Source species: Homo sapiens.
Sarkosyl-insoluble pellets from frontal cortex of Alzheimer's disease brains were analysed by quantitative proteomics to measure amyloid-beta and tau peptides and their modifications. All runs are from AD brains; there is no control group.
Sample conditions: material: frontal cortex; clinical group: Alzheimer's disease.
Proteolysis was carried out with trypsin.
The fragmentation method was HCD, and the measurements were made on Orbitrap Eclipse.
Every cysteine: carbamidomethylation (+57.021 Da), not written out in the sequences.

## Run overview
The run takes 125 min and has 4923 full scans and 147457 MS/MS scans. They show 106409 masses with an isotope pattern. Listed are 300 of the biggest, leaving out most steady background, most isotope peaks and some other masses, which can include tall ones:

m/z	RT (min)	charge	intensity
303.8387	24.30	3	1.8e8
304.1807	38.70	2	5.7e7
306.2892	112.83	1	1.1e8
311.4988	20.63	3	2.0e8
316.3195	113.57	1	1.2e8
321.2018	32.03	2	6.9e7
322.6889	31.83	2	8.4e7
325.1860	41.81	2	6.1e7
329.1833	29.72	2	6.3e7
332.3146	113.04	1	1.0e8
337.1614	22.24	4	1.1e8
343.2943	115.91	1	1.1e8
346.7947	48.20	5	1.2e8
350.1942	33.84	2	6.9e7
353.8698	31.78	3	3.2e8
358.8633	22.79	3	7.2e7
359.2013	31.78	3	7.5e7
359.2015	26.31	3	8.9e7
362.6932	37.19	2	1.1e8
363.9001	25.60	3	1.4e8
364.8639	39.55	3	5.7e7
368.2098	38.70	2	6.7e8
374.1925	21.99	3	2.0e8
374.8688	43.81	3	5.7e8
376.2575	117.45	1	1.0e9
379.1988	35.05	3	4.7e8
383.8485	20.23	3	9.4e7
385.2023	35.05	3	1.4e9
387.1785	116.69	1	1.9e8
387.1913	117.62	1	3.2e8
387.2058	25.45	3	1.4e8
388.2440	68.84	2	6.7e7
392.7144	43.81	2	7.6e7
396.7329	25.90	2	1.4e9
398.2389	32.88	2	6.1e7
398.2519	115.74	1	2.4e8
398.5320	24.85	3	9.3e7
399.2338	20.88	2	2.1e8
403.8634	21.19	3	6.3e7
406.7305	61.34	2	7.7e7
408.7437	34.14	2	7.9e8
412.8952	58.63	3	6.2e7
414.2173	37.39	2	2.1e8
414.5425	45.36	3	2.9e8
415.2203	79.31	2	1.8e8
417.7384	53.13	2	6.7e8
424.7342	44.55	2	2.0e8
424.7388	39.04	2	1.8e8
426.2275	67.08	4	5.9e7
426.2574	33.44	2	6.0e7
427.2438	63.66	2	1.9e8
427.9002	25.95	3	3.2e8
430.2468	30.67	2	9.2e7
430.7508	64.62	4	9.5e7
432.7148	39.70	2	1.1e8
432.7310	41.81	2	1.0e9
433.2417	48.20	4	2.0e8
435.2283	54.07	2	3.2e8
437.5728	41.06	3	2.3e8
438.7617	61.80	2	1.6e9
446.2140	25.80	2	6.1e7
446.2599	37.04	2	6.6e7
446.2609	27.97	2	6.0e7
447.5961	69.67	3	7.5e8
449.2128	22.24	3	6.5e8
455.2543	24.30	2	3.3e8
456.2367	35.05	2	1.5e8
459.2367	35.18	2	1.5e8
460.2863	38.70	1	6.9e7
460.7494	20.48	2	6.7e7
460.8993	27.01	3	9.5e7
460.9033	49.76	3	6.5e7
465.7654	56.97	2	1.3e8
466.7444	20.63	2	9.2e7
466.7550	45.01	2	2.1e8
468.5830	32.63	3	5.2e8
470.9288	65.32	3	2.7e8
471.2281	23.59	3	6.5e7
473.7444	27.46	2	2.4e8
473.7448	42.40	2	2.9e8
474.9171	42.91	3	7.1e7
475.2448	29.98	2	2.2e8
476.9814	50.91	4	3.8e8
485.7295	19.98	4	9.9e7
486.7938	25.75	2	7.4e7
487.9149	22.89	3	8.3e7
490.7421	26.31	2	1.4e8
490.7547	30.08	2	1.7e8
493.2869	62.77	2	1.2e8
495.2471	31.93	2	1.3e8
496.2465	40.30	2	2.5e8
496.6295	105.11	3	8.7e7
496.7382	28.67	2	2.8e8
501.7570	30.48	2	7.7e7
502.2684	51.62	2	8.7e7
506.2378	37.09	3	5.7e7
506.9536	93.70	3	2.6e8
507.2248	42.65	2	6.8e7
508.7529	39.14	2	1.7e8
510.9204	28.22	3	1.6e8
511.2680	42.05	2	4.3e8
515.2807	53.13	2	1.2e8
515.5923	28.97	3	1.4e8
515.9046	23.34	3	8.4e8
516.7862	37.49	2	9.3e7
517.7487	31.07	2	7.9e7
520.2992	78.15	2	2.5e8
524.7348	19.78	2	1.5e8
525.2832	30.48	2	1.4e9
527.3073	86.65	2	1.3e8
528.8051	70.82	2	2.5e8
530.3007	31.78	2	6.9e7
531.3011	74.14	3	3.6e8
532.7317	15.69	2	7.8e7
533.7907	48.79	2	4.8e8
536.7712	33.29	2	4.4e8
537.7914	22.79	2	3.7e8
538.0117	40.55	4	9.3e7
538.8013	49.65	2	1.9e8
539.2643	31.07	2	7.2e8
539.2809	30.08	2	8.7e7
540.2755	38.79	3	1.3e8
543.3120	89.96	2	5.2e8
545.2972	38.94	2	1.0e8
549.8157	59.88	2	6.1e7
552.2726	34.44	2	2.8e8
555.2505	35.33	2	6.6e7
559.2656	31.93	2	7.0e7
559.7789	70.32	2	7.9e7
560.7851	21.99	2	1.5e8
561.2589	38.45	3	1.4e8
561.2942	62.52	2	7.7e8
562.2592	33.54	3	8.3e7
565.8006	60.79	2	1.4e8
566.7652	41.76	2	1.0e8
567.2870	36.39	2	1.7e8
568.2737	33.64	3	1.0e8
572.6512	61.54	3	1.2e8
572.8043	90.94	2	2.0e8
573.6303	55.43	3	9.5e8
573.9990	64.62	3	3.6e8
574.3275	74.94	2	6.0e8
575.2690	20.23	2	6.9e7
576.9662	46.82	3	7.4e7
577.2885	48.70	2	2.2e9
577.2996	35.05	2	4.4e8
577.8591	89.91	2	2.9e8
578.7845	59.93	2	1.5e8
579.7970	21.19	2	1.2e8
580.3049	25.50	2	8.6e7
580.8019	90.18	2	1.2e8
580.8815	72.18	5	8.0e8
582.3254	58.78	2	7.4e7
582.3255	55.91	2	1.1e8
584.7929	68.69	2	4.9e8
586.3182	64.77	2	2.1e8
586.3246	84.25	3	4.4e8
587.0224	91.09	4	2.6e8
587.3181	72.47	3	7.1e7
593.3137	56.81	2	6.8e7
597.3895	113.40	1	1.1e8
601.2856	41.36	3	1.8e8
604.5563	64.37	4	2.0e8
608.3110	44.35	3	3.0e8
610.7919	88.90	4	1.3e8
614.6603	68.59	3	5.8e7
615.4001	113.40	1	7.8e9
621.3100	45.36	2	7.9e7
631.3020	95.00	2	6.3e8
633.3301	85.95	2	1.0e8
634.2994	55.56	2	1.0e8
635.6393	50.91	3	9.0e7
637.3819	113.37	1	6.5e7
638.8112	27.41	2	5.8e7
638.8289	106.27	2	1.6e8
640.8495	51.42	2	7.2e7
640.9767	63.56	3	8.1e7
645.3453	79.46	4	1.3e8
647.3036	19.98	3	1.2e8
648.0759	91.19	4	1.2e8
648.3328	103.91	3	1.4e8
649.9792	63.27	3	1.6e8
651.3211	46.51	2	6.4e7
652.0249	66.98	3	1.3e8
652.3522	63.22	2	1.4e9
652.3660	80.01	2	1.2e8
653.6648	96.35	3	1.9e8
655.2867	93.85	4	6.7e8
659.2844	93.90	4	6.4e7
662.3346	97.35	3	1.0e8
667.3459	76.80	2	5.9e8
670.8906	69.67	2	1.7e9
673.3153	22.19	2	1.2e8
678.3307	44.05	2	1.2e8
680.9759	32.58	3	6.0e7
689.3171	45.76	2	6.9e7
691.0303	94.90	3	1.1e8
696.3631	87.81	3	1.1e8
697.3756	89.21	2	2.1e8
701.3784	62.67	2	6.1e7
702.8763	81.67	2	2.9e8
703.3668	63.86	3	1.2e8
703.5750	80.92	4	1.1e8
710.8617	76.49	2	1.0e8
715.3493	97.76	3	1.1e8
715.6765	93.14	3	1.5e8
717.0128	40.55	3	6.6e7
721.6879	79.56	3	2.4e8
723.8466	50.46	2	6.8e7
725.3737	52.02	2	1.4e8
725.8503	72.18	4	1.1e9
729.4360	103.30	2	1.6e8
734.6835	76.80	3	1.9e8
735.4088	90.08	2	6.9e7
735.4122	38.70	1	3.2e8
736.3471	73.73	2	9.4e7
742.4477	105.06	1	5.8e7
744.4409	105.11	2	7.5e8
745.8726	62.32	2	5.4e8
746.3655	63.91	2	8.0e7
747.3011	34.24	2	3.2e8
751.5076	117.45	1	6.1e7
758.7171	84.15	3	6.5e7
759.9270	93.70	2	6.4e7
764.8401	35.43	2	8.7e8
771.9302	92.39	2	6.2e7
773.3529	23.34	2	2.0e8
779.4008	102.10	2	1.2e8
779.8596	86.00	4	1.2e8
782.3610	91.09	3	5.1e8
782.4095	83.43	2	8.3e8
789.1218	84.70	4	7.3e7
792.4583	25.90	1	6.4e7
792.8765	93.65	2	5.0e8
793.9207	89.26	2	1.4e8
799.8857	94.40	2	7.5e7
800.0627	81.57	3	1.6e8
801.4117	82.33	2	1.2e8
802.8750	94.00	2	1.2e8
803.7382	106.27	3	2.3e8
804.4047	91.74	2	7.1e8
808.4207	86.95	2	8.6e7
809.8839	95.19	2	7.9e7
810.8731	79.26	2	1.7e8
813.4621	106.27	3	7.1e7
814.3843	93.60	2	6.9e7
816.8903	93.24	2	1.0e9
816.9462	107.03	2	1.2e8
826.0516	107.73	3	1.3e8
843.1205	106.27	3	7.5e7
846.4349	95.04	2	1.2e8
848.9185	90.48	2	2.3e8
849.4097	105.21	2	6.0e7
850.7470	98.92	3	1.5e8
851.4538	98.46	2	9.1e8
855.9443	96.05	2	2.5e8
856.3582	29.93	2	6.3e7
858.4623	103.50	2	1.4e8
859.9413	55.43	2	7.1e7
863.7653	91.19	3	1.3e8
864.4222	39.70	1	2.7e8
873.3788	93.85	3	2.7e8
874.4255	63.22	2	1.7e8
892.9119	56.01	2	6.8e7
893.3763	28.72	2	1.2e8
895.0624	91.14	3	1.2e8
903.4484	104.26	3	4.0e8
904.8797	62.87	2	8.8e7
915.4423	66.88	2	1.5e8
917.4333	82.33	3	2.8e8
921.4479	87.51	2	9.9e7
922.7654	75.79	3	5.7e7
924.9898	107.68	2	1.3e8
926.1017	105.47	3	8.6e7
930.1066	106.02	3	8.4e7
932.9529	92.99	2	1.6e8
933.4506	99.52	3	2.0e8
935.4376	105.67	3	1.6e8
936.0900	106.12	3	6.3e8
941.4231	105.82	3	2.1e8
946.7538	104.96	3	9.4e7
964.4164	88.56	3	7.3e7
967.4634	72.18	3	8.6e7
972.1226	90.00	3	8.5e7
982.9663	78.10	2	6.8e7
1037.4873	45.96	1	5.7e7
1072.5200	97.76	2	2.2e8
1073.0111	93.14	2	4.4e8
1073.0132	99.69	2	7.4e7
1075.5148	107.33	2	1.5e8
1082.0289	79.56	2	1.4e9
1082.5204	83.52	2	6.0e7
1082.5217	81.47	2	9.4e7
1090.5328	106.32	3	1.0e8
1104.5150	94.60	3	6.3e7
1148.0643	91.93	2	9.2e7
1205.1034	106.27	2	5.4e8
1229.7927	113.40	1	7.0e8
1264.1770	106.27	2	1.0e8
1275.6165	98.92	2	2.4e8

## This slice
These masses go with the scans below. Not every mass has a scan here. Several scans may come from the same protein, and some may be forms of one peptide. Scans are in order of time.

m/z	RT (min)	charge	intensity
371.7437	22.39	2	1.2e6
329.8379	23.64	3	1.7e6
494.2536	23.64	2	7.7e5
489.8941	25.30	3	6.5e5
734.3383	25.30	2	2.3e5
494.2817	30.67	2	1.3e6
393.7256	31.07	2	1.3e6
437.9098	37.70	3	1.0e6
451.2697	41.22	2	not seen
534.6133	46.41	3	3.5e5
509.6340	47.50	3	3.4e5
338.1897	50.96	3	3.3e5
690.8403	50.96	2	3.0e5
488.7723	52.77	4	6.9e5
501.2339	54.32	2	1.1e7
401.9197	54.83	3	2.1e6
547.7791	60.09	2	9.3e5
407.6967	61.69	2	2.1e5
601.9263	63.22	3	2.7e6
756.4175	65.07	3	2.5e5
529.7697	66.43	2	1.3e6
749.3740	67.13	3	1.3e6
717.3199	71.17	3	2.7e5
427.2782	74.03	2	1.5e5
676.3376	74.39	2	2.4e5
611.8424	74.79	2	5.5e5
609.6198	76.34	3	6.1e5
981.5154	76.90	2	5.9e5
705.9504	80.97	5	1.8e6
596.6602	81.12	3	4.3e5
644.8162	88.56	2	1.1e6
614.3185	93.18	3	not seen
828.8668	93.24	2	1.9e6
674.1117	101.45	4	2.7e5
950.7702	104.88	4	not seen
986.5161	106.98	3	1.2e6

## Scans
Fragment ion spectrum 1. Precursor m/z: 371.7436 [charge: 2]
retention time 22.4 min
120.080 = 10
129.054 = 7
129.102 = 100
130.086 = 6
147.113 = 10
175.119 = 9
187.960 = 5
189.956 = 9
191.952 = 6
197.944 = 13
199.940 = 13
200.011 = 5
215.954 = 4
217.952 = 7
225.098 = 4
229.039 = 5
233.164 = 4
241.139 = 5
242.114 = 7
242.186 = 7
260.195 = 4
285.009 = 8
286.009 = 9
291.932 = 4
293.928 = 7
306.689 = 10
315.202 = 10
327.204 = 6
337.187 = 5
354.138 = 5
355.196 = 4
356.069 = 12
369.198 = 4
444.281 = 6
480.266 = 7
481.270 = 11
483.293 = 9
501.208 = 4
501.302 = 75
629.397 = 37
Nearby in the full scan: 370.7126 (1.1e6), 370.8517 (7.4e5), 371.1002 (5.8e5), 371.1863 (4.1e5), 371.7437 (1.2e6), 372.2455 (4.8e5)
Fragment annotation: y1 +K at 147.11, y2 +L at 260.20, y4 +PS at 444.28, y5 +G at 501.30, y6 +K at 629.40, y6(2+) at 315.20, b2 +LK at 242.19, b5 +GPS at 483.29, y1-18 at 129.10, y1-17 at 130.09, y6-17(2+) at 306.69, int GPS at 242.11, int GPSL at 355.20
Peptide candidates:
#1 LKGPSLK	98%
Protein: Dynamin-3 (DNM3, Q9UQ16) (or a close relative)

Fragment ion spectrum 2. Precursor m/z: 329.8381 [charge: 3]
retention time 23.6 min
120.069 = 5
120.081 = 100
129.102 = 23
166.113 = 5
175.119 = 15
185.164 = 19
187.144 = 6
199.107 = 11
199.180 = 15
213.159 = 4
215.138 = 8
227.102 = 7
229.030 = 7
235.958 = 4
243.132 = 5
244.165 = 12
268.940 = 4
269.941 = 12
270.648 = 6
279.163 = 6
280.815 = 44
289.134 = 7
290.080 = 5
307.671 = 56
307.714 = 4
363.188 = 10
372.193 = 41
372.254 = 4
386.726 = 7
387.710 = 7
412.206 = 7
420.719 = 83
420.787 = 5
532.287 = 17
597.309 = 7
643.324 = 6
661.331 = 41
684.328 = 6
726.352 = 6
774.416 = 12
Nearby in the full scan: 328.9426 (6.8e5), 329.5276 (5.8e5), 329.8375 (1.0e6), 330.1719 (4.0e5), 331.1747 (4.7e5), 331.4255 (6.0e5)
Fragment annotation: y1 +R at 175.12, y2(2+) +R at 166.11, y4(2+) +PE at 279.16, y5(2+) +G at 307.67, y6(2+) +E at 372.19, y7(2+) +P at 420.72, y7(3+) at 280.82, y4-17(2+) at 270.65, y5-17 at 597.31, y6-17 at 726.35, y6-18(2+) at 363.19, y7-17(2+) at 412.21, int PE-28 at 199.11, int PE at 227.10, imm. F at 120.08
Peptide candidates:
#1 FPEGPERR	99%
Protein: Rho guanine nucleotide exchange factor 2 (ARHGEF2, Q92974)

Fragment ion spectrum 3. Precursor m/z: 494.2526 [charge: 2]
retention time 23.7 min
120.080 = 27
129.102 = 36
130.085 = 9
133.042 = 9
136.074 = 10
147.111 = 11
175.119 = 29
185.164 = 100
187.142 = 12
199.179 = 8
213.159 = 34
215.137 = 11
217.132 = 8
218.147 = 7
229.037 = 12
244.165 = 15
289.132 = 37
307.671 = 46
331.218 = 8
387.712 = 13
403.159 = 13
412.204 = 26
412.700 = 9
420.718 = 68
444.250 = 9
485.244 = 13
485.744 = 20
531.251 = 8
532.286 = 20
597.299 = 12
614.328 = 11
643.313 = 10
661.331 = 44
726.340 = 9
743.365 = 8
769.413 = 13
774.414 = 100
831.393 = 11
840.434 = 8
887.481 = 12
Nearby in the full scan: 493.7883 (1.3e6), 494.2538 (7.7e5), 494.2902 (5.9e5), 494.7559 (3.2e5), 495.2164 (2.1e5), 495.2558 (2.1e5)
The same neutral mass as scan 2, in a different charge state and at about the same time. Shared peaks include scan 2's y1, y5(2+) and y7(2+).
Fragment annotation: y1 +R at 175.12, y2 +R at 331.22, y5 +GPE at 614.33, y5(2+) at 307.67, y6 +E at 743.37, y7 +P at 840.43, y7(2+) at 420.72, y5-17 at 597.30, y6-17 at 726.34, y7-17(2+) at 412.20, a2 at 217.13, prec-18(2+) at 485.24, prec-17(2+) at 485.74, imm. F at 120.08
Peptide candidates:
#1 FPEGPERR	99%
Protein: Rho guanine nucleotide exchange factor 2 (ARHGEF2, Q92974)

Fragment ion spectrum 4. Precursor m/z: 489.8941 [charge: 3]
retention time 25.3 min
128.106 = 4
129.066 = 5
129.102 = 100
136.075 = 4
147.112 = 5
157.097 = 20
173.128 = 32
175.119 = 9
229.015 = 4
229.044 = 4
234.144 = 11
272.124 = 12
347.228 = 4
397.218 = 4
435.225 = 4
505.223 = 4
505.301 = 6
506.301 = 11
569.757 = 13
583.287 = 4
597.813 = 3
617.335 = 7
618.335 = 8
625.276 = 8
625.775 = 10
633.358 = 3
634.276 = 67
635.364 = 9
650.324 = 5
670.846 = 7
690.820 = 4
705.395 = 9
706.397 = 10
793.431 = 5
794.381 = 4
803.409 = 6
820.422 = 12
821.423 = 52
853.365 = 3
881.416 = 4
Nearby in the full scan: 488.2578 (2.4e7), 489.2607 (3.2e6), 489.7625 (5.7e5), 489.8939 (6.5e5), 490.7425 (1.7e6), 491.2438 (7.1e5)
Fragment annotation: y1 +R at 175.12, y6 at 853.37, y8(2+) +ER at 569.76, y9(2+) +E at 634.28, y10(2+) +I at 690.82, y9-18(2+) at 625.28, a2 at 173.13, imm. Y at 136.08, y9-18(2+)+i at 625.78
Peptide candidates:
#1 SIEEREEEYQR	99%
Protein: cAMP-regulated phosphoprotein 21 (ARPP21, Q9UBL0) (or a close relative)

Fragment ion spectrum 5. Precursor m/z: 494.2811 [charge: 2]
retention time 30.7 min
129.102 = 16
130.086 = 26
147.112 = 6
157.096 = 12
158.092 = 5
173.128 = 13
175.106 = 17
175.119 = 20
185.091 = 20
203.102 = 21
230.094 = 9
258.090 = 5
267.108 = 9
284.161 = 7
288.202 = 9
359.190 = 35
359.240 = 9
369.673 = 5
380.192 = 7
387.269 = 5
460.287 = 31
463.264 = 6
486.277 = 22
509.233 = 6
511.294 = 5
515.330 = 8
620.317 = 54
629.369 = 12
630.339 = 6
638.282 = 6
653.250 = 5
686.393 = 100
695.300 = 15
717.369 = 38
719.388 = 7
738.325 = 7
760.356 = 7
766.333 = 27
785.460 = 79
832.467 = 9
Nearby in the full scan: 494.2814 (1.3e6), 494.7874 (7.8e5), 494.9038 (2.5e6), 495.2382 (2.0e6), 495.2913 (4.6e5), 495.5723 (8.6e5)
Fragment annotation: y1 +R at 175.12, y2 +I at 288.20, y3 +V at 387.27, y4 +Q at 515.33, y5 +N at 629.37, y6 +G at 686.39, y7 +V at 785.46, b2 +TT at 203.10, b4 +VG at 359.19, y1-17 at 158.09, b2-18 at 185.09, b3-18 at 284.16, a2 at 175.11, int VG-28 at 129.10, int VG at 157.10
Peptide candidates:
#1 TTVGNQVIR	99%
Protein: a variant or close relative of Dynamin-3 (DNM3, Q9UQ16)
Likely also present: LEHEEGAPCTAIR, 3+, precursor 494.90. Ions: y3 at 359.24, b3 at 380.19, y4 at 460.29, b4 at 509.23, y5 at 620.32, b6 at 695.30, y6 at 717.37, b7 at 766.33

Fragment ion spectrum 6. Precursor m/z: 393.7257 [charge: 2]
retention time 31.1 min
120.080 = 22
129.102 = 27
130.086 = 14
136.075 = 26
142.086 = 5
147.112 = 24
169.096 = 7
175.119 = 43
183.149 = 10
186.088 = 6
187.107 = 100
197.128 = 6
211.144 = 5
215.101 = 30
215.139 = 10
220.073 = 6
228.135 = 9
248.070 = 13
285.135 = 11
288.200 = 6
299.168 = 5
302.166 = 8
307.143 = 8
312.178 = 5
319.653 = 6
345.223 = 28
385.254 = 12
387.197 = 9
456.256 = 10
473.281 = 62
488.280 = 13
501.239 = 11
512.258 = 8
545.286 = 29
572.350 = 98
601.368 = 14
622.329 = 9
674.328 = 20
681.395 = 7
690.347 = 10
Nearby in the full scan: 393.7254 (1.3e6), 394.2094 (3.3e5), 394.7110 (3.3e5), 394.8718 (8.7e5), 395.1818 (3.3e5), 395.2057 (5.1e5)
Fragment annotation: y1 +R at 175.12, y3 +AV at 345.22, y4 +Q at 473.28, y5 +V at 572.35, b2 +DV at 215.10, y4-17 at 456.26, a2 at 187.11, int VQ at 228.14, int VQA at 299.17
Peptide candidates:
#1 DVVQAVR	75%
#2 something unlisted	25%
Protein: 1-phosphatidylinositol 4,5-bisphosphate phosphodiesterase delta-3 (PLCD3, Q8N3E9), if the peptide is right

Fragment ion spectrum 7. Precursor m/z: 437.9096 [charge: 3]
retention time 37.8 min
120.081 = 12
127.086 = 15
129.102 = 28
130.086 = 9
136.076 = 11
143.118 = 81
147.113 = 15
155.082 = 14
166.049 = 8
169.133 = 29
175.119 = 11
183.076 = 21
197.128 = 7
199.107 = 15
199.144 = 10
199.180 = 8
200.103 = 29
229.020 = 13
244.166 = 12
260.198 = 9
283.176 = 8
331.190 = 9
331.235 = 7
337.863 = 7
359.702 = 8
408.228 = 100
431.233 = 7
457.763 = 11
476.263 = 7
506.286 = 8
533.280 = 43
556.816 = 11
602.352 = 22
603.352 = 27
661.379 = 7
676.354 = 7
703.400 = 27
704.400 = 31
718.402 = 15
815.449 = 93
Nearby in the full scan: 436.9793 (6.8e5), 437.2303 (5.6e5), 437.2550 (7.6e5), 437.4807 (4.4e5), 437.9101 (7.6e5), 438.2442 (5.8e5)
Fragment annotation: y1 +R at 175.12, y4 +PFG at 476.26, y5 +G at 533.28, y6 +K at 661.38, y6(2+) at 331.19, y7 +G at 718.40, y7(2+) at 359.70, y8 +P at 815.45, y8(2+) at 408.23, y9(2+) +V at 457.76, y10(2+) +P at 506.29, y10(3+) at 337.86, y11(2+) +T at 556.82, b2 +AQ at 200.10, b2-17 at 183.08, int PG-28 at 127.09, int PG at 155.08, int PV-28 at 169.13, int PV at 197.13, int TP at 199.11, int PGK at 283.18, imm. F at 120.08
Peptide candidates:
#1 AQTPVPGKGPFGR	99%
Protein: Rho guanine nucleotide exchange factor 2 (ARHGEF2, Q92974)

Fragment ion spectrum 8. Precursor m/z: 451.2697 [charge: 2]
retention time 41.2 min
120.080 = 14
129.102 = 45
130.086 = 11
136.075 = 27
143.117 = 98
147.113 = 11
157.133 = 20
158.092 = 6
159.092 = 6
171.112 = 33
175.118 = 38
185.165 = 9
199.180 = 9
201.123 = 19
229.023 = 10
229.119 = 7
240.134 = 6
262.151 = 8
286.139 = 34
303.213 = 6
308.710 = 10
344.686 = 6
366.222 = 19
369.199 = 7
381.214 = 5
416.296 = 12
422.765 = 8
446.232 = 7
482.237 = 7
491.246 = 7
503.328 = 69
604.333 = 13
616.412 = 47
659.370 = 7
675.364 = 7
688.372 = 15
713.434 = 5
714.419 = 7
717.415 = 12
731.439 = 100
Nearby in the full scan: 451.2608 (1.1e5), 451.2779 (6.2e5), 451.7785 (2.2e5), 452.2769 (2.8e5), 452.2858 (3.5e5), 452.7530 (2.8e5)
Fragment annotation: y1 +K at 147.11, y4 +VEK at 503.33, y5 +L at 616.41, y5(2+) at 308.71, y6 +D at 731.44, y6(2+) at 366.22, b2 +LG at 171.11, b3 +D at 286.14, y1-17 at 130.09, y6-18 at 713.43, y6-17 at 714.42, b4-18 at 381.21, a2 at 143.12, int DL at 229.12
Peptide candidates:
#1 LGDLVEKK	20%
#2 GLDLVEKK	10%
#3 GIPSIMRK	5%
#4 something unlisted	65%
Protein: Beclin 1-associated autophagy-related key regulator (ATG14, Q6ZNE5), if the peptide is right

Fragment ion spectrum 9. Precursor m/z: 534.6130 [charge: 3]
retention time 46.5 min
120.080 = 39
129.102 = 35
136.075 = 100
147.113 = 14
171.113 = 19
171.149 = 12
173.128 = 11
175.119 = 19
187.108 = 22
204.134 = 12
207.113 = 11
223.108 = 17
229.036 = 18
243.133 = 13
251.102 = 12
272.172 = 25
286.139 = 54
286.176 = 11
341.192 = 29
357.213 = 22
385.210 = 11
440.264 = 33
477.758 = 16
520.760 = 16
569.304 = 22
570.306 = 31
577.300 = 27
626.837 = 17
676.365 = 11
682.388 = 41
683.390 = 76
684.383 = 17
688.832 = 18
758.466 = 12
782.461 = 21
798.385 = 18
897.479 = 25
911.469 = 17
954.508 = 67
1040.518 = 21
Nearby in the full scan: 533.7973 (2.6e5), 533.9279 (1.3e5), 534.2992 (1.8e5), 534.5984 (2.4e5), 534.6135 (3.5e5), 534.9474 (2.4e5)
Fragment annotation: y1 +K at 147.11, y6 at 798.39, y7 +L at 911.47, y8 +E at 1040.52, y8(2+) at 520.76, y9(2+) +L at 577.30, y10(2+) +V at 626.84, y11(2+) +V at 676.37, b2 +YS at 251.10, y1-18 at 129.10, a2 at 223.11, int SVV at 286.18, imm. Y at 136.08
Peptide candidates:
#1 YSVVLELNEDHRK	99%
Protein: La-related protein 6 (LARP6, Q9BRS8)

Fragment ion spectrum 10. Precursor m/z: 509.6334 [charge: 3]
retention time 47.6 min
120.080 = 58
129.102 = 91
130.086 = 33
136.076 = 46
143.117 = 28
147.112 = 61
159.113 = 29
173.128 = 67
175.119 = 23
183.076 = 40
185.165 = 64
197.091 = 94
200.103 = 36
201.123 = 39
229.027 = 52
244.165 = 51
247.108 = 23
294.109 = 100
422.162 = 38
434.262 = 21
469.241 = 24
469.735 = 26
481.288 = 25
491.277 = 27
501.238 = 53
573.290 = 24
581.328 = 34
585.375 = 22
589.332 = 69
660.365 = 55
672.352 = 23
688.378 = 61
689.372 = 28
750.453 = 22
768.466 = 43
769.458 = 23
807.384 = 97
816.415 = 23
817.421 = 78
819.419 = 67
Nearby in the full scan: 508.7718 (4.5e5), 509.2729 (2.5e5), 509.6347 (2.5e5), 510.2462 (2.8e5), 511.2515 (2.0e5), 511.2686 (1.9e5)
Fragment annotation: y1 +K at 147.11, y6 at 589.33, y7 +A at 660.37, b8 at 768.47, b9(2+) +V at 434.26, y1-18 at 129.10, y1-17 at 130.09, b8-18 at 750.45
Peptide candidates:
#1 KPTVALSAVAGASQVK	85%
#2 something unlisted	15%
Protein: GATOR2 complex protein WDR59 (WDR59, Q6PJI9)

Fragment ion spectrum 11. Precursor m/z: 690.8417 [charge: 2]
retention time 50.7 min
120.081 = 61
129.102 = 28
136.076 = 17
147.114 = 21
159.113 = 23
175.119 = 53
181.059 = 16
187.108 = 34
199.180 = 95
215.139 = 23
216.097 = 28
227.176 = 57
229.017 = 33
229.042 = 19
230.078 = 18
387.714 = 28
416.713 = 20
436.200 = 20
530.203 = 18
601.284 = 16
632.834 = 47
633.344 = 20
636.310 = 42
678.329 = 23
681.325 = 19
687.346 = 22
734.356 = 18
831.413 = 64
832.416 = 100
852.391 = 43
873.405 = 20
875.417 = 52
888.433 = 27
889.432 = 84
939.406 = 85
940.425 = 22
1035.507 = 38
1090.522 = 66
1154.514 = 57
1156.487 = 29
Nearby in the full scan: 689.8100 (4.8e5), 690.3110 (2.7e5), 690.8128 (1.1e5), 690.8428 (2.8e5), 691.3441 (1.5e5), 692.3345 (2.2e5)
Fragment annotation: y1 +R at 175.12, y3 +NM(+15.99) at 436.20, y5 +SL at 636.31, y7 +TD at 852.39, y8 +S at 939.41, y10 +SQ at 1154.51, b2 +IL at 227.18, b8 at 832.42, y6-64 at 687.35, a2 at 199.18
Peptide candidates:
#1 ILSQSTDSLNM(+15.99)R	99%
Protein: Rho guanine nucleotide exchange factor 2 (ARHGEF2, Q92974)

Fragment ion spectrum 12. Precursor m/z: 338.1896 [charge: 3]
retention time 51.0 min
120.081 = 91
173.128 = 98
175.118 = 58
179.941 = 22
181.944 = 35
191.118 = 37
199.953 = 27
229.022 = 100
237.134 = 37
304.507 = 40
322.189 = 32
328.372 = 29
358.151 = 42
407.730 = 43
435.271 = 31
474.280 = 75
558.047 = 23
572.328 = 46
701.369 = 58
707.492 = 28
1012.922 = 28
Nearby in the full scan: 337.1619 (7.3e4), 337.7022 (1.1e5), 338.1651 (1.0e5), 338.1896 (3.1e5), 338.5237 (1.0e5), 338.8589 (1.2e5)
Fragment annotation: y1 +R at 175.12, y2 +F at 322.19, y3 +I at 435.27, y4 +H at 572.33, y5 +E at 701.37, y6(2+) +L at 407.73, y7(3+) +P at 304.51, imm. F at 120.08
Peptide candidates:
#1 TPLEHIFR	99%
Protein: Raftlin (RFTN1, Q14699)

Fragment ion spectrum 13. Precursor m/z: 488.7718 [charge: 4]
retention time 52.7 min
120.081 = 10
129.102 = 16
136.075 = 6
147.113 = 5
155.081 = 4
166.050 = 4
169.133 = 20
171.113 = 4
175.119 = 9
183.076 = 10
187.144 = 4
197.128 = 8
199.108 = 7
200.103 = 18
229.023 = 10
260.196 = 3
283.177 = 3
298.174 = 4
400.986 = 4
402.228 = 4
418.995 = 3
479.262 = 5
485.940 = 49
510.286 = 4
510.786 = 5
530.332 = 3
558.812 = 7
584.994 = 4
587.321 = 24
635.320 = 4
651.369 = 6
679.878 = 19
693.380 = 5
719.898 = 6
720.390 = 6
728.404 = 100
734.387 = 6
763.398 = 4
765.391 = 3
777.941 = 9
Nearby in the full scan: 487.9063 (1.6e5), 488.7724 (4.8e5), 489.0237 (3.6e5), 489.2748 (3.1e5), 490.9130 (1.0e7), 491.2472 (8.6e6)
Against scan 7, this peptide measures about 640.35 Da heavier. Recurring here: that scan's b2 and y1. Shifted by that mass, divided by the ion's charge: scan 7's y6(2+) to 651.37 (y11(2+) here), y7(2+) to 679.88 (y12(2+) here), y8(2+) to 728.40 (y13(2+) here), y9(2+) to 777.94 (y14(2+) here).
Fragment annotation: y1 +R at 175.12, y4 +ELL at 530.33, y8(2+) at 510.29, y9(2+) +P at 558.81, y10(2+) +G at 587.32, y11(2+) +K at 651.37, y12(2+) +G at 679.88, y13(2+) +P at 728.40, y13(3+) at 485.94, y14(2+) +V at 777.94, y16(3+) +TP at 584.99, b2 +AQ at 200.10, y13-17(2+) at 719.90, b2-17 at 183.08, b5-18 at 479.26, int PG at 155.08, int PV-28 at 169.13, int TP-28 at 171.11, int PV at 197.13, int TP at 199.11, int PGK at 283.18, int TPV at 298.17, imm. F at 120.08
Peptide candidates:
#1 AQTPVPGKGPFGREELLR	99%
Protein: Rho guanine nucleotide exchange factor 2 (ARHGEF2, Q92974)

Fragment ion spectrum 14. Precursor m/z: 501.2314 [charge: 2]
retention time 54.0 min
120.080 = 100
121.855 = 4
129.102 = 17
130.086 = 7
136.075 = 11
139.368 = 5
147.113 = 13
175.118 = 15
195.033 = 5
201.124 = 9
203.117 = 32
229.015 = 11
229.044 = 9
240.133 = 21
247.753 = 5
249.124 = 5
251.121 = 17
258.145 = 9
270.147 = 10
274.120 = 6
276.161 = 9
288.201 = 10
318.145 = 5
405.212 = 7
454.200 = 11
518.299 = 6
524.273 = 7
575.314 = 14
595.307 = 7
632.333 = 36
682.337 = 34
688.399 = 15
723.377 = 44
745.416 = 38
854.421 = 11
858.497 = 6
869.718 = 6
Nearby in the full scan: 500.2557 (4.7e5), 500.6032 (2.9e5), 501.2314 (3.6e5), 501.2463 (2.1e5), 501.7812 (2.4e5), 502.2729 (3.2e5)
Fragment annotation: y1 +K at 147.11, y4 +TFE at 524.27, y5 +A at 595.31, y6 +S at 682.34, y1-18 at 129.10, y1-17 at 130.09, y2-18 at 258.15, y3-18 at 405.21, imm. F at 120.08
Peptide candidates:
#1 DGFSATFEK	99%
Protein: PH and SEC7 domain-containing protein 2 (PSD2, Q9BQI7)

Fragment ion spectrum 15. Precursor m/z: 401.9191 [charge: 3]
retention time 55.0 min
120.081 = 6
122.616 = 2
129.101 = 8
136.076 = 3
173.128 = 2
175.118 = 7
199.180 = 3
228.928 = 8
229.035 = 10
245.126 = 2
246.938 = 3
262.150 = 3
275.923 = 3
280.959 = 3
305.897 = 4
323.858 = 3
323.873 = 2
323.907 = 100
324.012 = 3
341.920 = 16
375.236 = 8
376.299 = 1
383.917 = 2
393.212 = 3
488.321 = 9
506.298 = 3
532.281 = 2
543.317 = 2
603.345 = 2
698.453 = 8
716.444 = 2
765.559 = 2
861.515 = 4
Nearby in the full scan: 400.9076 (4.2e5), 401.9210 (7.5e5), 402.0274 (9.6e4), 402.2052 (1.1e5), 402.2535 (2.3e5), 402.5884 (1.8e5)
Fragment annotation: y1 +R at 175.12, y2 +S at 262.15, y3 +I at 375.24, y4 +L at 488.32, y6 +PL at 698.45, y7 +Y at 861.52, b4 at 506.30, b5 +P at 603.35, b6 +L at 716.44, y2-17 at 245.13, int TKY at 393.21, imm. Y at 136.08
Peptide candidates:
#1 ITKYPLLISR	99%
Protein: Rho guanine nucleotide exchange factor 2 (ARHGEF2, Q92974)

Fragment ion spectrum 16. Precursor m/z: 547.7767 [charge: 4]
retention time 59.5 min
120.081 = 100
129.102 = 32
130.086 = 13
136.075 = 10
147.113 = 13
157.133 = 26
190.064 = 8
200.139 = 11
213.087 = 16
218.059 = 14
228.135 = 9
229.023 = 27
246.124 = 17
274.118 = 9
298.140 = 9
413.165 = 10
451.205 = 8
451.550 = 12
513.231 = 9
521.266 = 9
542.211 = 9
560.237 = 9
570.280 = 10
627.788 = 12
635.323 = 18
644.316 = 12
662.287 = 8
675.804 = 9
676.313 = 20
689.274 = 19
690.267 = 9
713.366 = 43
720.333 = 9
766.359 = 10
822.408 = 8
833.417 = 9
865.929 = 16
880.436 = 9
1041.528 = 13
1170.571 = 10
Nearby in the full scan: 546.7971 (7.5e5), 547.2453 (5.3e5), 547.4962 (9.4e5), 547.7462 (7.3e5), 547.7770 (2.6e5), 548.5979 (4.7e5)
Fragment annotation: y1 +K at 147.11, y12(2+) at 676.31, b10 at 1041.53, b11 +E at 1170.57, y1-18 at 129.10, y1-17 at 130.09, imm. F at 120.08
Peptide candidates:
#1 VPANLENVGFEVQTAEDDLK	60%
#2 something unlisted	40%
Protein: Complement component C6 (C6, P13671), if the peptide is right

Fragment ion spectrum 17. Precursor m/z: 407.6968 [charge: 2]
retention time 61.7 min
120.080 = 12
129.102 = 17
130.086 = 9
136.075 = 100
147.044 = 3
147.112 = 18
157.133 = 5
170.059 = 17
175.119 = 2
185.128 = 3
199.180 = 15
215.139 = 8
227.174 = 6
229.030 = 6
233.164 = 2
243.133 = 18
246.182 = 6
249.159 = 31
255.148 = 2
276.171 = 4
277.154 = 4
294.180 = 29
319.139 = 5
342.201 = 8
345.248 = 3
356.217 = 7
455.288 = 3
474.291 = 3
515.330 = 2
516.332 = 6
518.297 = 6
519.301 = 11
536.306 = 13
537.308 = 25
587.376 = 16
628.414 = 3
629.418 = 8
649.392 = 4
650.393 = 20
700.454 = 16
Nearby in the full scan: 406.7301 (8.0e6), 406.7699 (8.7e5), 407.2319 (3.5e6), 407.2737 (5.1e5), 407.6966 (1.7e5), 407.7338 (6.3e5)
Fragment annotation: no ion series assigned
Peptide candidates: unassigned

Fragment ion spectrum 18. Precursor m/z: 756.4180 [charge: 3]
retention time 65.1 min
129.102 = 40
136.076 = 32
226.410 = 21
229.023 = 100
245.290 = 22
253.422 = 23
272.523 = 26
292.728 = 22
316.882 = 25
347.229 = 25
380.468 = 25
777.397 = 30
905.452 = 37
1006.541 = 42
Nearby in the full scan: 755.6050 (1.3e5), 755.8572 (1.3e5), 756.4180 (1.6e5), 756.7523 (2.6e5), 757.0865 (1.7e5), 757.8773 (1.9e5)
Fragment annotation: y6 at 777.40, y7 +Q at 905.45, y1-18 at 129.10, imm. Y at 136.08
Peptide candidates:
#1 KPPLAPVVSTSTALQQYQNPK	60%
#2 something unlisted	40%
Protein: Tripartite motif-containing protein 66 (TRIM66, O15016), if the peptide is right

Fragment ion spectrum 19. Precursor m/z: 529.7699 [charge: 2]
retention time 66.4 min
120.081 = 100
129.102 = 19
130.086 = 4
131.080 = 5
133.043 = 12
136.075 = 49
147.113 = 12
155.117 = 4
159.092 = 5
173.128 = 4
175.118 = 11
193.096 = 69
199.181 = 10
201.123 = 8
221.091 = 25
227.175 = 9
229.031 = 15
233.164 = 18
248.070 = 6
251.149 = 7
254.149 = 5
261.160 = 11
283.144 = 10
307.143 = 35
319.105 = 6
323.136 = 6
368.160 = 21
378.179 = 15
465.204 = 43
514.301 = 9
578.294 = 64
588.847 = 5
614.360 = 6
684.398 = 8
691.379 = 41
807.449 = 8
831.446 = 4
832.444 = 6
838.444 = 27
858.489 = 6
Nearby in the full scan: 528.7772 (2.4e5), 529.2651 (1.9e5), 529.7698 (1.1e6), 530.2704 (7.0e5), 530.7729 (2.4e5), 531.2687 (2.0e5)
Fragment annotation: y1 +K at 147.11, y2 +C at 307.14, y3 +A at 378.18, y4 +S at 465.20, y5 +I at 578.29, y6 +L at 691.38, y7 +F at 838.44, b2 +GY at 221.09, b3 +F at 368.16, y1-18 at 129.10, y1-17 at 130.09, a2 at 193.10, int IS-28 at 173.13, int LI-28 at 199.18, int IS at 201.12, int LI at 227.18, int FL-28 at 233.16, int FL at 261.16, int SAC at 319.11, imm. F at 120.08, imm. C(cam) at 133.04, imm. Y at 136.08
Peptide candidates:
#1 GYFLISACK	99%
Protein: Serine-threonine kinase receptor-associated protein (STRAP, Q9Y3F4)

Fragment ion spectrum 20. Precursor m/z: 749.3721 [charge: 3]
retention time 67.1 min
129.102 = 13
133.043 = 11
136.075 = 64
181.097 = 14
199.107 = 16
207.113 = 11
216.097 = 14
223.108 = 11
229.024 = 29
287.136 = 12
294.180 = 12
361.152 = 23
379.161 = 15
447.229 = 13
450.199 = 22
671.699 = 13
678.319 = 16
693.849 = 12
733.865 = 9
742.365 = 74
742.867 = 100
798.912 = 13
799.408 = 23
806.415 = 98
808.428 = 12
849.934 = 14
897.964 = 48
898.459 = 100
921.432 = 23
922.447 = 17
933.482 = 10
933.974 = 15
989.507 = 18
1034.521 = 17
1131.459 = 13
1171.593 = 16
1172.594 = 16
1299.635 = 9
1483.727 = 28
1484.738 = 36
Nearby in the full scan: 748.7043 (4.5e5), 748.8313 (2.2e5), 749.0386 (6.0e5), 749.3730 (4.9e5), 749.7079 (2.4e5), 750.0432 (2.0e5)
Fragment annotation: no ion series assigned
Peptide candidates: unknown

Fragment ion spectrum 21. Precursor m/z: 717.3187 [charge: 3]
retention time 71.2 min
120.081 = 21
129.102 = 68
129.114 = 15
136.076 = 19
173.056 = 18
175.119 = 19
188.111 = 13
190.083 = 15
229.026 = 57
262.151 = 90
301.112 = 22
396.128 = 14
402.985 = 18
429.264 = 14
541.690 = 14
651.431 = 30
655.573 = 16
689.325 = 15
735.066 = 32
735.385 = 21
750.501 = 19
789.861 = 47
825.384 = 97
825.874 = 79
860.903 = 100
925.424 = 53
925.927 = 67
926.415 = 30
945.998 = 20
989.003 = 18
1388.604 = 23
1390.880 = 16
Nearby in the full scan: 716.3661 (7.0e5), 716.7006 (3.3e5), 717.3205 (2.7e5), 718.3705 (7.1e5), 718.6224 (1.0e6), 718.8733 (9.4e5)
Fragment annotation: y1 +R at 175.12, y2 +S at 262.15, y13(2+) at 789.86, y14(2+) +A at 825.38, y15(2+) +A at 860.90, y16(2+) +E at 925.42, b2 +DG at 173.06, b3 +Q at 301.11, imm. F at 120.08, imm. R at 129.11, imm. Y at 136.08, y16(2+)+i at 925.93
Peptide candidates:
#1 DGQEAAFASYDRFSVEDSR	90%
Protein: Tenascin-R (TNR, Q92752)

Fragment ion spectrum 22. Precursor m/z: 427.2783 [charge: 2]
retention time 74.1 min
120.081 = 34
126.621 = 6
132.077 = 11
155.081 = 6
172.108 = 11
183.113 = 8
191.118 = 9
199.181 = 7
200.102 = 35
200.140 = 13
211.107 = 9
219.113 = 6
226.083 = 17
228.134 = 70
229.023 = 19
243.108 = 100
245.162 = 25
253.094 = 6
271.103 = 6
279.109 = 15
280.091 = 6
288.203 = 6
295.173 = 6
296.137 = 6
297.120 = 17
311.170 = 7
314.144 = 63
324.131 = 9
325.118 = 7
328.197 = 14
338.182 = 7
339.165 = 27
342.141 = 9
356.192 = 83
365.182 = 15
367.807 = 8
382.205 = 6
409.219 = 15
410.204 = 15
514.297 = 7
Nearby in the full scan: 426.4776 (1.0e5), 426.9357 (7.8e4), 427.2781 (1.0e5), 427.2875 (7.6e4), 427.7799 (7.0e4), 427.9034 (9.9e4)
Fragment annotation: no ion series assigned
Peptide candidates: unidentified

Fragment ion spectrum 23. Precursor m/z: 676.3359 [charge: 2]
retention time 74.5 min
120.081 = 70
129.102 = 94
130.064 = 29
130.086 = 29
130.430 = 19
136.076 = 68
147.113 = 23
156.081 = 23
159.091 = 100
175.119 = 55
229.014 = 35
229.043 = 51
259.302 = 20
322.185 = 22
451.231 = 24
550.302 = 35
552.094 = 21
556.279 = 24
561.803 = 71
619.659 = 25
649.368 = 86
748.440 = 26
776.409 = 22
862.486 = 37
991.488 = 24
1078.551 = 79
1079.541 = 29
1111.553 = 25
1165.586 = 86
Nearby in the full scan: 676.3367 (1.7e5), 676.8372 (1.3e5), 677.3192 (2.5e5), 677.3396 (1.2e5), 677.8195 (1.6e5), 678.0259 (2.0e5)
Fragment annotation: y1 +R at 175.12, y2 +F at 322.19, y3 +E at 451.23, y4 +V at 550.30, y5 +V at 649.37, y6 +V at 748.44, y7 +N at 862.49, y9 +SE at 1078.55, y10 +S at 1165.59, imm. F at 120.08, imm. W at 159.09
Peptide candidates:
#1 WSSENVVVEFR	99%
Protein: GATOR2 complex protein WDR59 (WDR59, Q6PJI9)

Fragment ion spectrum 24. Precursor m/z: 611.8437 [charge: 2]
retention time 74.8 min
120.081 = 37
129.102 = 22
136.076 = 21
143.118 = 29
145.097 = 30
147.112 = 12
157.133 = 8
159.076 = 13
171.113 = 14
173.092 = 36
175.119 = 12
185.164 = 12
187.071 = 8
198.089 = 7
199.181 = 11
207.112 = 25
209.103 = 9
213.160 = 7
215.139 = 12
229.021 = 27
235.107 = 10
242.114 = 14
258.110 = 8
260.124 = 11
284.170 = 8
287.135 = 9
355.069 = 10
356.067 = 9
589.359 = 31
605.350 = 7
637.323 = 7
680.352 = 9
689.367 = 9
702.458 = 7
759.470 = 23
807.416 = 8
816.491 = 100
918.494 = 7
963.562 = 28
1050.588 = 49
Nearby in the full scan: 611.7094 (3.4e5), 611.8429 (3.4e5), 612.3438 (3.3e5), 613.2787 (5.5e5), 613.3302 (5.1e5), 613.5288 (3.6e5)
Fragment annotation: y1 +R at 175.12, y7 at 759.47, y8 +G at 816.49, y9 +F at 963.56, y10 +S at 1050.59, b2 +TA at 173.09, b3 +S at 260.12, b3-18 at 242.11, a2 at 145.10, int GI-28 at 143.12, int AS at 159.08, int GI at 171.11, int VL-28 at 185.16, int SF-28 at 207.11, int VL at 213.16, int IT at 215.14, int SF at 235.11, imm. F at 120.08
Peptide candidates:
#1 TASFGGITVLTR	99%
Protein: cAMP-regulated phosphoprotein 21 (ARPP21, Q9UBL0)

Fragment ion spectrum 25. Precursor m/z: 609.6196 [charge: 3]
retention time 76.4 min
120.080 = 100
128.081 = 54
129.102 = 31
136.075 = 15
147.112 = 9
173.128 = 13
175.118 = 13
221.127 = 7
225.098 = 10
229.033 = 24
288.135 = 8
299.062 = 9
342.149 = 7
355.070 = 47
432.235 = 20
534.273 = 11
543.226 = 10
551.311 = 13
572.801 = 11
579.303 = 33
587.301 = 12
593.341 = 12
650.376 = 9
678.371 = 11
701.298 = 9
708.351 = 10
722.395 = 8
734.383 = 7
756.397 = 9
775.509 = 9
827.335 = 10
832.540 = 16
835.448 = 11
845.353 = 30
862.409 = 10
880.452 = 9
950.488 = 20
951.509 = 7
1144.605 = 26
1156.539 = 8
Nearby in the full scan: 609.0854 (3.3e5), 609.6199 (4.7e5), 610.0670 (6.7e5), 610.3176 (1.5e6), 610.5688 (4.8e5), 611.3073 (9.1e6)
Fragment annotation: no ion series assigned
Peptide candidates: no reliable match

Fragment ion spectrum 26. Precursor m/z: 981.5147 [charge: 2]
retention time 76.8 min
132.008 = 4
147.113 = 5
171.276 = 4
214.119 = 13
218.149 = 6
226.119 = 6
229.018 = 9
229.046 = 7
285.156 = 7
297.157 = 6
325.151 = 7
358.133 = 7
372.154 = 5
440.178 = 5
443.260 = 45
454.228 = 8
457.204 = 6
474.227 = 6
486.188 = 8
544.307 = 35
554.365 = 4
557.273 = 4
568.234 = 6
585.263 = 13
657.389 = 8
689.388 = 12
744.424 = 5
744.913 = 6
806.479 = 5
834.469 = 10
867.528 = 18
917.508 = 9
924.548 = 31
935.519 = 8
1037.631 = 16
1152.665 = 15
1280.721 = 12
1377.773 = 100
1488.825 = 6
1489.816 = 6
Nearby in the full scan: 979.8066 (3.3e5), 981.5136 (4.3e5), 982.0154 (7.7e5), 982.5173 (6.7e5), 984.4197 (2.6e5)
Fragment annotation: y1 +K at 147.11, y2 +A at 218.15, y4 +PQ at 443.26, y5 +T at 544.31, y6 +I at 657.39, y8 +PL at 867.53, y9 +G at 924.55, y10 +L at 1037.63, y11 +D at 1152.67, y13 +GA at 1280.72, y14 +P at 1377.77, y14(2+) at 689.39, b2 +VN at 214.12, b3 +A at 285.16, b5 +GD at 457.20, b6 +Q at 585.26, y15-17(2+) at 744.91, b4-17 at 325.15, b5-17 at 440.18, b6-17 at 568.23, int QP at 226.12, int PQA at 297.16, int NAGD at 358.13, int AGDQ at 372.15, int PGADL at 454.23
Peptide candidates:
#1 VNAGDQPGADLGPLITPQAK	99%
Protein: Methylmalonate-semialdehyde/malonate-semialdehyde dehydrogenase [acylating], mitochondrial (ALDH6A1, Q02252)

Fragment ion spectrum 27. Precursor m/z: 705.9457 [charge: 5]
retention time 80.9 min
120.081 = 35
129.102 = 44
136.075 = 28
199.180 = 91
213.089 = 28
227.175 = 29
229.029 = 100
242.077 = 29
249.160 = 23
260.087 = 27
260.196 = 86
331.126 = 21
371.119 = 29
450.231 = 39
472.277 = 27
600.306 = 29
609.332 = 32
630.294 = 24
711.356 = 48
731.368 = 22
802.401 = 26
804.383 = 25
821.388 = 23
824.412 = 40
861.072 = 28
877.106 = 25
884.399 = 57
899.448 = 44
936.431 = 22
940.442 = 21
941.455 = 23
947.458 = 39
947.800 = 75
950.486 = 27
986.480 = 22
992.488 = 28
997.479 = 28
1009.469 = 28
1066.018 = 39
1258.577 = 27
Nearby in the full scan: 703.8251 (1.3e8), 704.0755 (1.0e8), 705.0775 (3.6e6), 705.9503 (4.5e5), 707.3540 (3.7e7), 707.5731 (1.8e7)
Fragment annotation: y2 +IK at 260.20, y4 +PD at 472.28, y5 +H at 609.33, y7 +CD at 884.40, y8 +I at 997.48, y10(2+) +N(+0.98)F at 630.29, y17(2+) at 1009.47, y18(2+) +I at 1066.02, y21(3+) +LNI at 824.41, y23(3+) +GT at 877.11, y25(3+) +PD at 947.80, b2 +LL at 227.18, y1-18 at 129.10, b10-18 at 936.43, a2 at 199.18, int PD at 213.09, int DSG-18 at 242.08, int DSG at 260.09, int QDS at 331.13, imm. F at 120.08
Peptide candidates:
#1 LLQDSGAPDGTLNIIHGQHEAVN(+0.98)FICDHPDIK	40%
#2 LLQDSGAPDGTLN(+0.98)IIHGQHEAVNFICDHPDIK	25%
#3 LLQDSGAPDGTLNIIHGQ(+0.98)HEAVNFICDHPDIK	15%
#4 something unlisted	20%
Protein: Methylmalonate-semialdehyde/malonate-semialdehyde dehydrogenase [acylating], mitochondrial (ALDH6A1, Q02252), if the peptide is right

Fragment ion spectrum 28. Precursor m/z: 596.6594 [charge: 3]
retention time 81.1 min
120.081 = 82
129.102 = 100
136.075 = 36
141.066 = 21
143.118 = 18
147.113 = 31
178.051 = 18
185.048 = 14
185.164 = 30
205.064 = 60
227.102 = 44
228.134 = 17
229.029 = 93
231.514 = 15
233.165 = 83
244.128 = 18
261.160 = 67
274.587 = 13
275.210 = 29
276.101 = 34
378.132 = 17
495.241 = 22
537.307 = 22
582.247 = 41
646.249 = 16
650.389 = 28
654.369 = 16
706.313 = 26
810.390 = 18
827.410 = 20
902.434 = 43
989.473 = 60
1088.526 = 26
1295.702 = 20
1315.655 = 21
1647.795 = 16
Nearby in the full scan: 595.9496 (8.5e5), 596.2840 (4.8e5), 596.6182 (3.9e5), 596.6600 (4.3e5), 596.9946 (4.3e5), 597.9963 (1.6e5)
Fragment annotation: y1 +K at 147.11, y6 at 706.31, y8 +PV at 902.43, y9 +S at 989.47, y9(2+) at 495.24, y10 +V at 1088.53, y13 +GGI at 1315.66, b2 +FI at 261.16, y1-18 at 129.10, a2 at 233.17, int IGG at 228.13, imm. F at 120.08, imm. Y at 136.08
Peptide candidates:
#1 FIVIGGIVSPVHDSYGK	90%
Protein: Nicotinamide/nicotinic acid mononucleotide adenylyltransferase 2 (NMNAT2, Q9BZQ4)

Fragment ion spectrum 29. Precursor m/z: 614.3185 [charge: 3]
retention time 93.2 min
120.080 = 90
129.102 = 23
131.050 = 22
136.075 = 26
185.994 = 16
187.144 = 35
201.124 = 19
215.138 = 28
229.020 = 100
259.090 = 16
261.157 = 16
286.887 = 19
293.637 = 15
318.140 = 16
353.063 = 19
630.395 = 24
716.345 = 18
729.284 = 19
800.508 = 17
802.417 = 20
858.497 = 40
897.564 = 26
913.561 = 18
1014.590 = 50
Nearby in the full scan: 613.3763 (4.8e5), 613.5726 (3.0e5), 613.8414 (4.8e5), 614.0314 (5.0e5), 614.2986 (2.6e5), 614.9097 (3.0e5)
Fragment annotation: no ion series assigned
Peptide candidates: no confident match

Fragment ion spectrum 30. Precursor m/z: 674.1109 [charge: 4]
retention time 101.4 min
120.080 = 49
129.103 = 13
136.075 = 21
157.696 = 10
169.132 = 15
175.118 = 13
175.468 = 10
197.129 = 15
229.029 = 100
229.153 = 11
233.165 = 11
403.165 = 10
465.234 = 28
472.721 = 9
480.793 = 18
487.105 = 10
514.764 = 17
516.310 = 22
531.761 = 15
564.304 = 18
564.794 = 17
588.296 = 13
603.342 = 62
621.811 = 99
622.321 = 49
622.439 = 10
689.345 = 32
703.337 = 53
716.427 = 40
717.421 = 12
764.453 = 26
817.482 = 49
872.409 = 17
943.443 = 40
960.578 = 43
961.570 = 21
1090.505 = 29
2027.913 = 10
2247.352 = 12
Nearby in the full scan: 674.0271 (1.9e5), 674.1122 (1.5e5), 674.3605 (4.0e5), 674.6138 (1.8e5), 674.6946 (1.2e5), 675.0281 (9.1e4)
Fragment annotation: y6 at 764.45, y8 +PV at 960.58, y8(2+) at 480.79, b9(2+) at 465.23, b10(2+) +V at 514.76, b11(2+) +V at 564.30, b12(2+) +D at 621.81, b13(2+) +Y at 703.34, y1-18 at 129.10, imm. Y at 136.08
Peptide candidates:
#1 LALQHGDGHVVDYLSQPVIDYILK	90%
Protein: Nicotinamide/nicotinic acid mononucleotide adenylyltransferase 2 (NMNAT2, Q9BZQ4)

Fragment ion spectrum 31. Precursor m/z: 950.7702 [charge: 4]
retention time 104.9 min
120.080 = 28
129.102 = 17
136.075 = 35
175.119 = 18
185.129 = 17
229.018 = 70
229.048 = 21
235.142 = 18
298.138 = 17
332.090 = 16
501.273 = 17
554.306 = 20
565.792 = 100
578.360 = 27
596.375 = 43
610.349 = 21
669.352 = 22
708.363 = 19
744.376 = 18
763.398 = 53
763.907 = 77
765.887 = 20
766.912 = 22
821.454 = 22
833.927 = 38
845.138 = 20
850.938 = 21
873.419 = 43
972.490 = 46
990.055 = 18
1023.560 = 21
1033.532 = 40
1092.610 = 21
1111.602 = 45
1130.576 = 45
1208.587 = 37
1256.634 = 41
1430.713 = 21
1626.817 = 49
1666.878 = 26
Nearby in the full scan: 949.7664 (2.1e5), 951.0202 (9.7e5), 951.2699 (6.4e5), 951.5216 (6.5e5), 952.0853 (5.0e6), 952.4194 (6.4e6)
Fragment annotation: y1 +R at 175.12, y5 at 708.36, y6 +I at 821.45, y8 +PD at 1033.53, y9 +P at 1130.58, y9(2+) at 565.79, y12 +GDQ at 1430.71, y14 +PV at 1626.82, y20(2+) at 1111.60, b9 at 1023.56, b10-17(2+) at 554.31, b11-18(2+) at 610.35, a2 at 235.14, int PGITKV at 596.38, imm. Y at 136.08
Peptide candidates:
#1 VYSPHVLNLTLIDLPGITKVPVGDQPPDIEYQIR	90%
Protein: Dynamin-3 (DNM3, Q9UQ16)

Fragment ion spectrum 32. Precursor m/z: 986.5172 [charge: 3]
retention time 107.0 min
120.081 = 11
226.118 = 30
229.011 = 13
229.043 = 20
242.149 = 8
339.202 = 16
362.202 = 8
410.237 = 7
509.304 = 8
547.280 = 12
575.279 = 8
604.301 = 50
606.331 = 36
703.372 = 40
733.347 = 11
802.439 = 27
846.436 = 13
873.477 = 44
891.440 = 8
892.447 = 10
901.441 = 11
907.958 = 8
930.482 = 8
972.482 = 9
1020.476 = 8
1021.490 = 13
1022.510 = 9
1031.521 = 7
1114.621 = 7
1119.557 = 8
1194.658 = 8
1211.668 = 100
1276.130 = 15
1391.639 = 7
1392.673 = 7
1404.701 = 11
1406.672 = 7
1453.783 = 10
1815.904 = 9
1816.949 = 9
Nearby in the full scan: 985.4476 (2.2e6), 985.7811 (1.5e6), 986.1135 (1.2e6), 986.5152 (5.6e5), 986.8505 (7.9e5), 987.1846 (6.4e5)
Fragment annotation: y4 at 362.20, y6 +GQ at 547.28, y7 +G at 604.30, y8 +V at 703.37, y9 +V at 802.44, y10 +A at 873.48, y12 +QI at 1114.62, y13 +P at 1211.67, y13(2+) at 606.33, y15 +EL at 1453.78, b2 +LQ at 242.15, b5 +DAF at 575.28, b7 +SA at 733.35, b8 +L at 846.44, b10 +GQ at 1031.52, b13 +SCL at 1391.64, int PQ at 226.12, int LPQ at 339.20, int PQIA at 410.24, int PQIAV at 509.30, imm. F at 120.08
Peptide candidates:
#1 LQDAFSALGQSCLLELPQIAVVGGQSAGK	99%
Protein: Dynamin-3 (DNM3, Q9UQ16)

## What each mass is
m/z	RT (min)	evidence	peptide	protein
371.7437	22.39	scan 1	LKGPSLK	DNM3 (or a close relative)
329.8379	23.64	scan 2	FPEGPERR	ARHGEF2
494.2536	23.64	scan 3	FPEGPERR	ARHGEF2
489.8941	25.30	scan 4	SIEEREEEYQR	ARPP21 (or a close relative)
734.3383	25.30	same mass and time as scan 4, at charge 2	SIEEREEEYQR	ARPP21 (or a close relative)
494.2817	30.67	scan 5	TTVGNQVIR	a variant or close relative of DNM3
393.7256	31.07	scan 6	DVVQAVR (uncertain)	PLCD3, if the peptide is right
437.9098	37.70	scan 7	AQTPVPGKGPFGR	ARHGEF2
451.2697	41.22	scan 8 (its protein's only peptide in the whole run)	LGDLVEKK (only a guess)	ATG14, if the peptide is right (rests on one peptide)
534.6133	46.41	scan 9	YSVVLELNEDHRK	LARP6
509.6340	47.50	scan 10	KPTVALSAVAGASQVK	WDR59
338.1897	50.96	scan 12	TPLEHIFR	RFTN1
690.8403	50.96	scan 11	ILSQSTDSLNM(+15.99)R	ARHGEF2
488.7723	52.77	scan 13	AQTPVPGKGPFGREELLR	ARHGEF2
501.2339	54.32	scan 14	DGFSATFEK	PSD2
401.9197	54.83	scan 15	ITKYPLLISR	ARHGEF2
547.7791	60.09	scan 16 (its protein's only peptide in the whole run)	VPANLENVGFEVQTAEDDLK (uncertain)	C6, if the peptide is right (rests on one peptide)
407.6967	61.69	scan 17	unknown	-
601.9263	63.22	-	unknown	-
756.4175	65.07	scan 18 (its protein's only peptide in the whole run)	KPPLAPVVSTSTALQQYQNPK (uncertain)	TRIM66, if the peptide is right (rests on one peptide)
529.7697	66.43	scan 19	GYFLISACK	STRAP
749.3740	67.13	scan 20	unknown	-
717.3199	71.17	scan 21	DGQEAAFASYDRFSVEDSR	TNR
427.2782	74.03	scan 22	unknown	-
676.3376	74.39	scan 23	WSSENVVVEFR	WDR59
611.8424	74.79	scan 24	TASFGGITVLTR	ARPP21
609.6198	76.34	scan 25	unknown	-
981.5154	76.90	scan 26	VNAGDQPGADLGPLITPQAK	ALDH6A1
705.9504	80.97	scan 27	LLQDSGAPDGTLNIIHGQHEAVN(+0.98)FICDHPDIK (only a guess)	ALDH6A1, if the peptide is right
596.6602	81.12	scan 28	FIVIGGIVSPVHDSYGK	NMNAT2
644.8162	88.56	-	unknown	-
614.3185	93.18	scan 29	unknown	-
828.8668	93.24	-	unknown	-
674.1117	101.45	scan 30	LALQHGDGHVVDYLSQPVIDYILK	NMNAT2
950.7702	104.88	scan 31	VYSPHVLNLTLIDLPGITKVPVGDQPPDIEYQIR	DNM3
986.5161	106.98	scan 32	LQDAFSALGQSCLLELPQIAVVGGQSAGK	DNM3

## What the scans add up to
- Scans 1, 5, 31 and 32: 4 peptides of Dynamin-3 (DNM3, Q9UQ16) or of its close relatives.
- Scans 2, 3, 7, 11, 13 and 15: 5 peptides of Rho guanine nucleotide exchange factor 2 (ARHGEF2, Q92974). These scans cover residues 170-181, 391-400, 453-470 and 767-774 of its 986 residues.
- Scans 4 and 24: 2 peptides of cAMP-regulated phosphoprotein 21 (ARPP21, Q9UBL0). These scans cover residues 280-290 and 381-392 of its 812 residues. 1 of the peptides could also come from a close relative.
- Scans 10 and 23: 2 peptides of GATOR2 complex protein WDR59 (WDR59, Q6PJI9). These scans cover residues 5-15 and 140-155 of its 974 residues.
- Scans 28 and 30: 2 peptides of Nicotinamide/nicotinic acid mononucleotide adenylyltransferase 2 (NMNAT2, Q9BZQ4). These scans cover residues 41-57 and 275-298 of its 307 residues.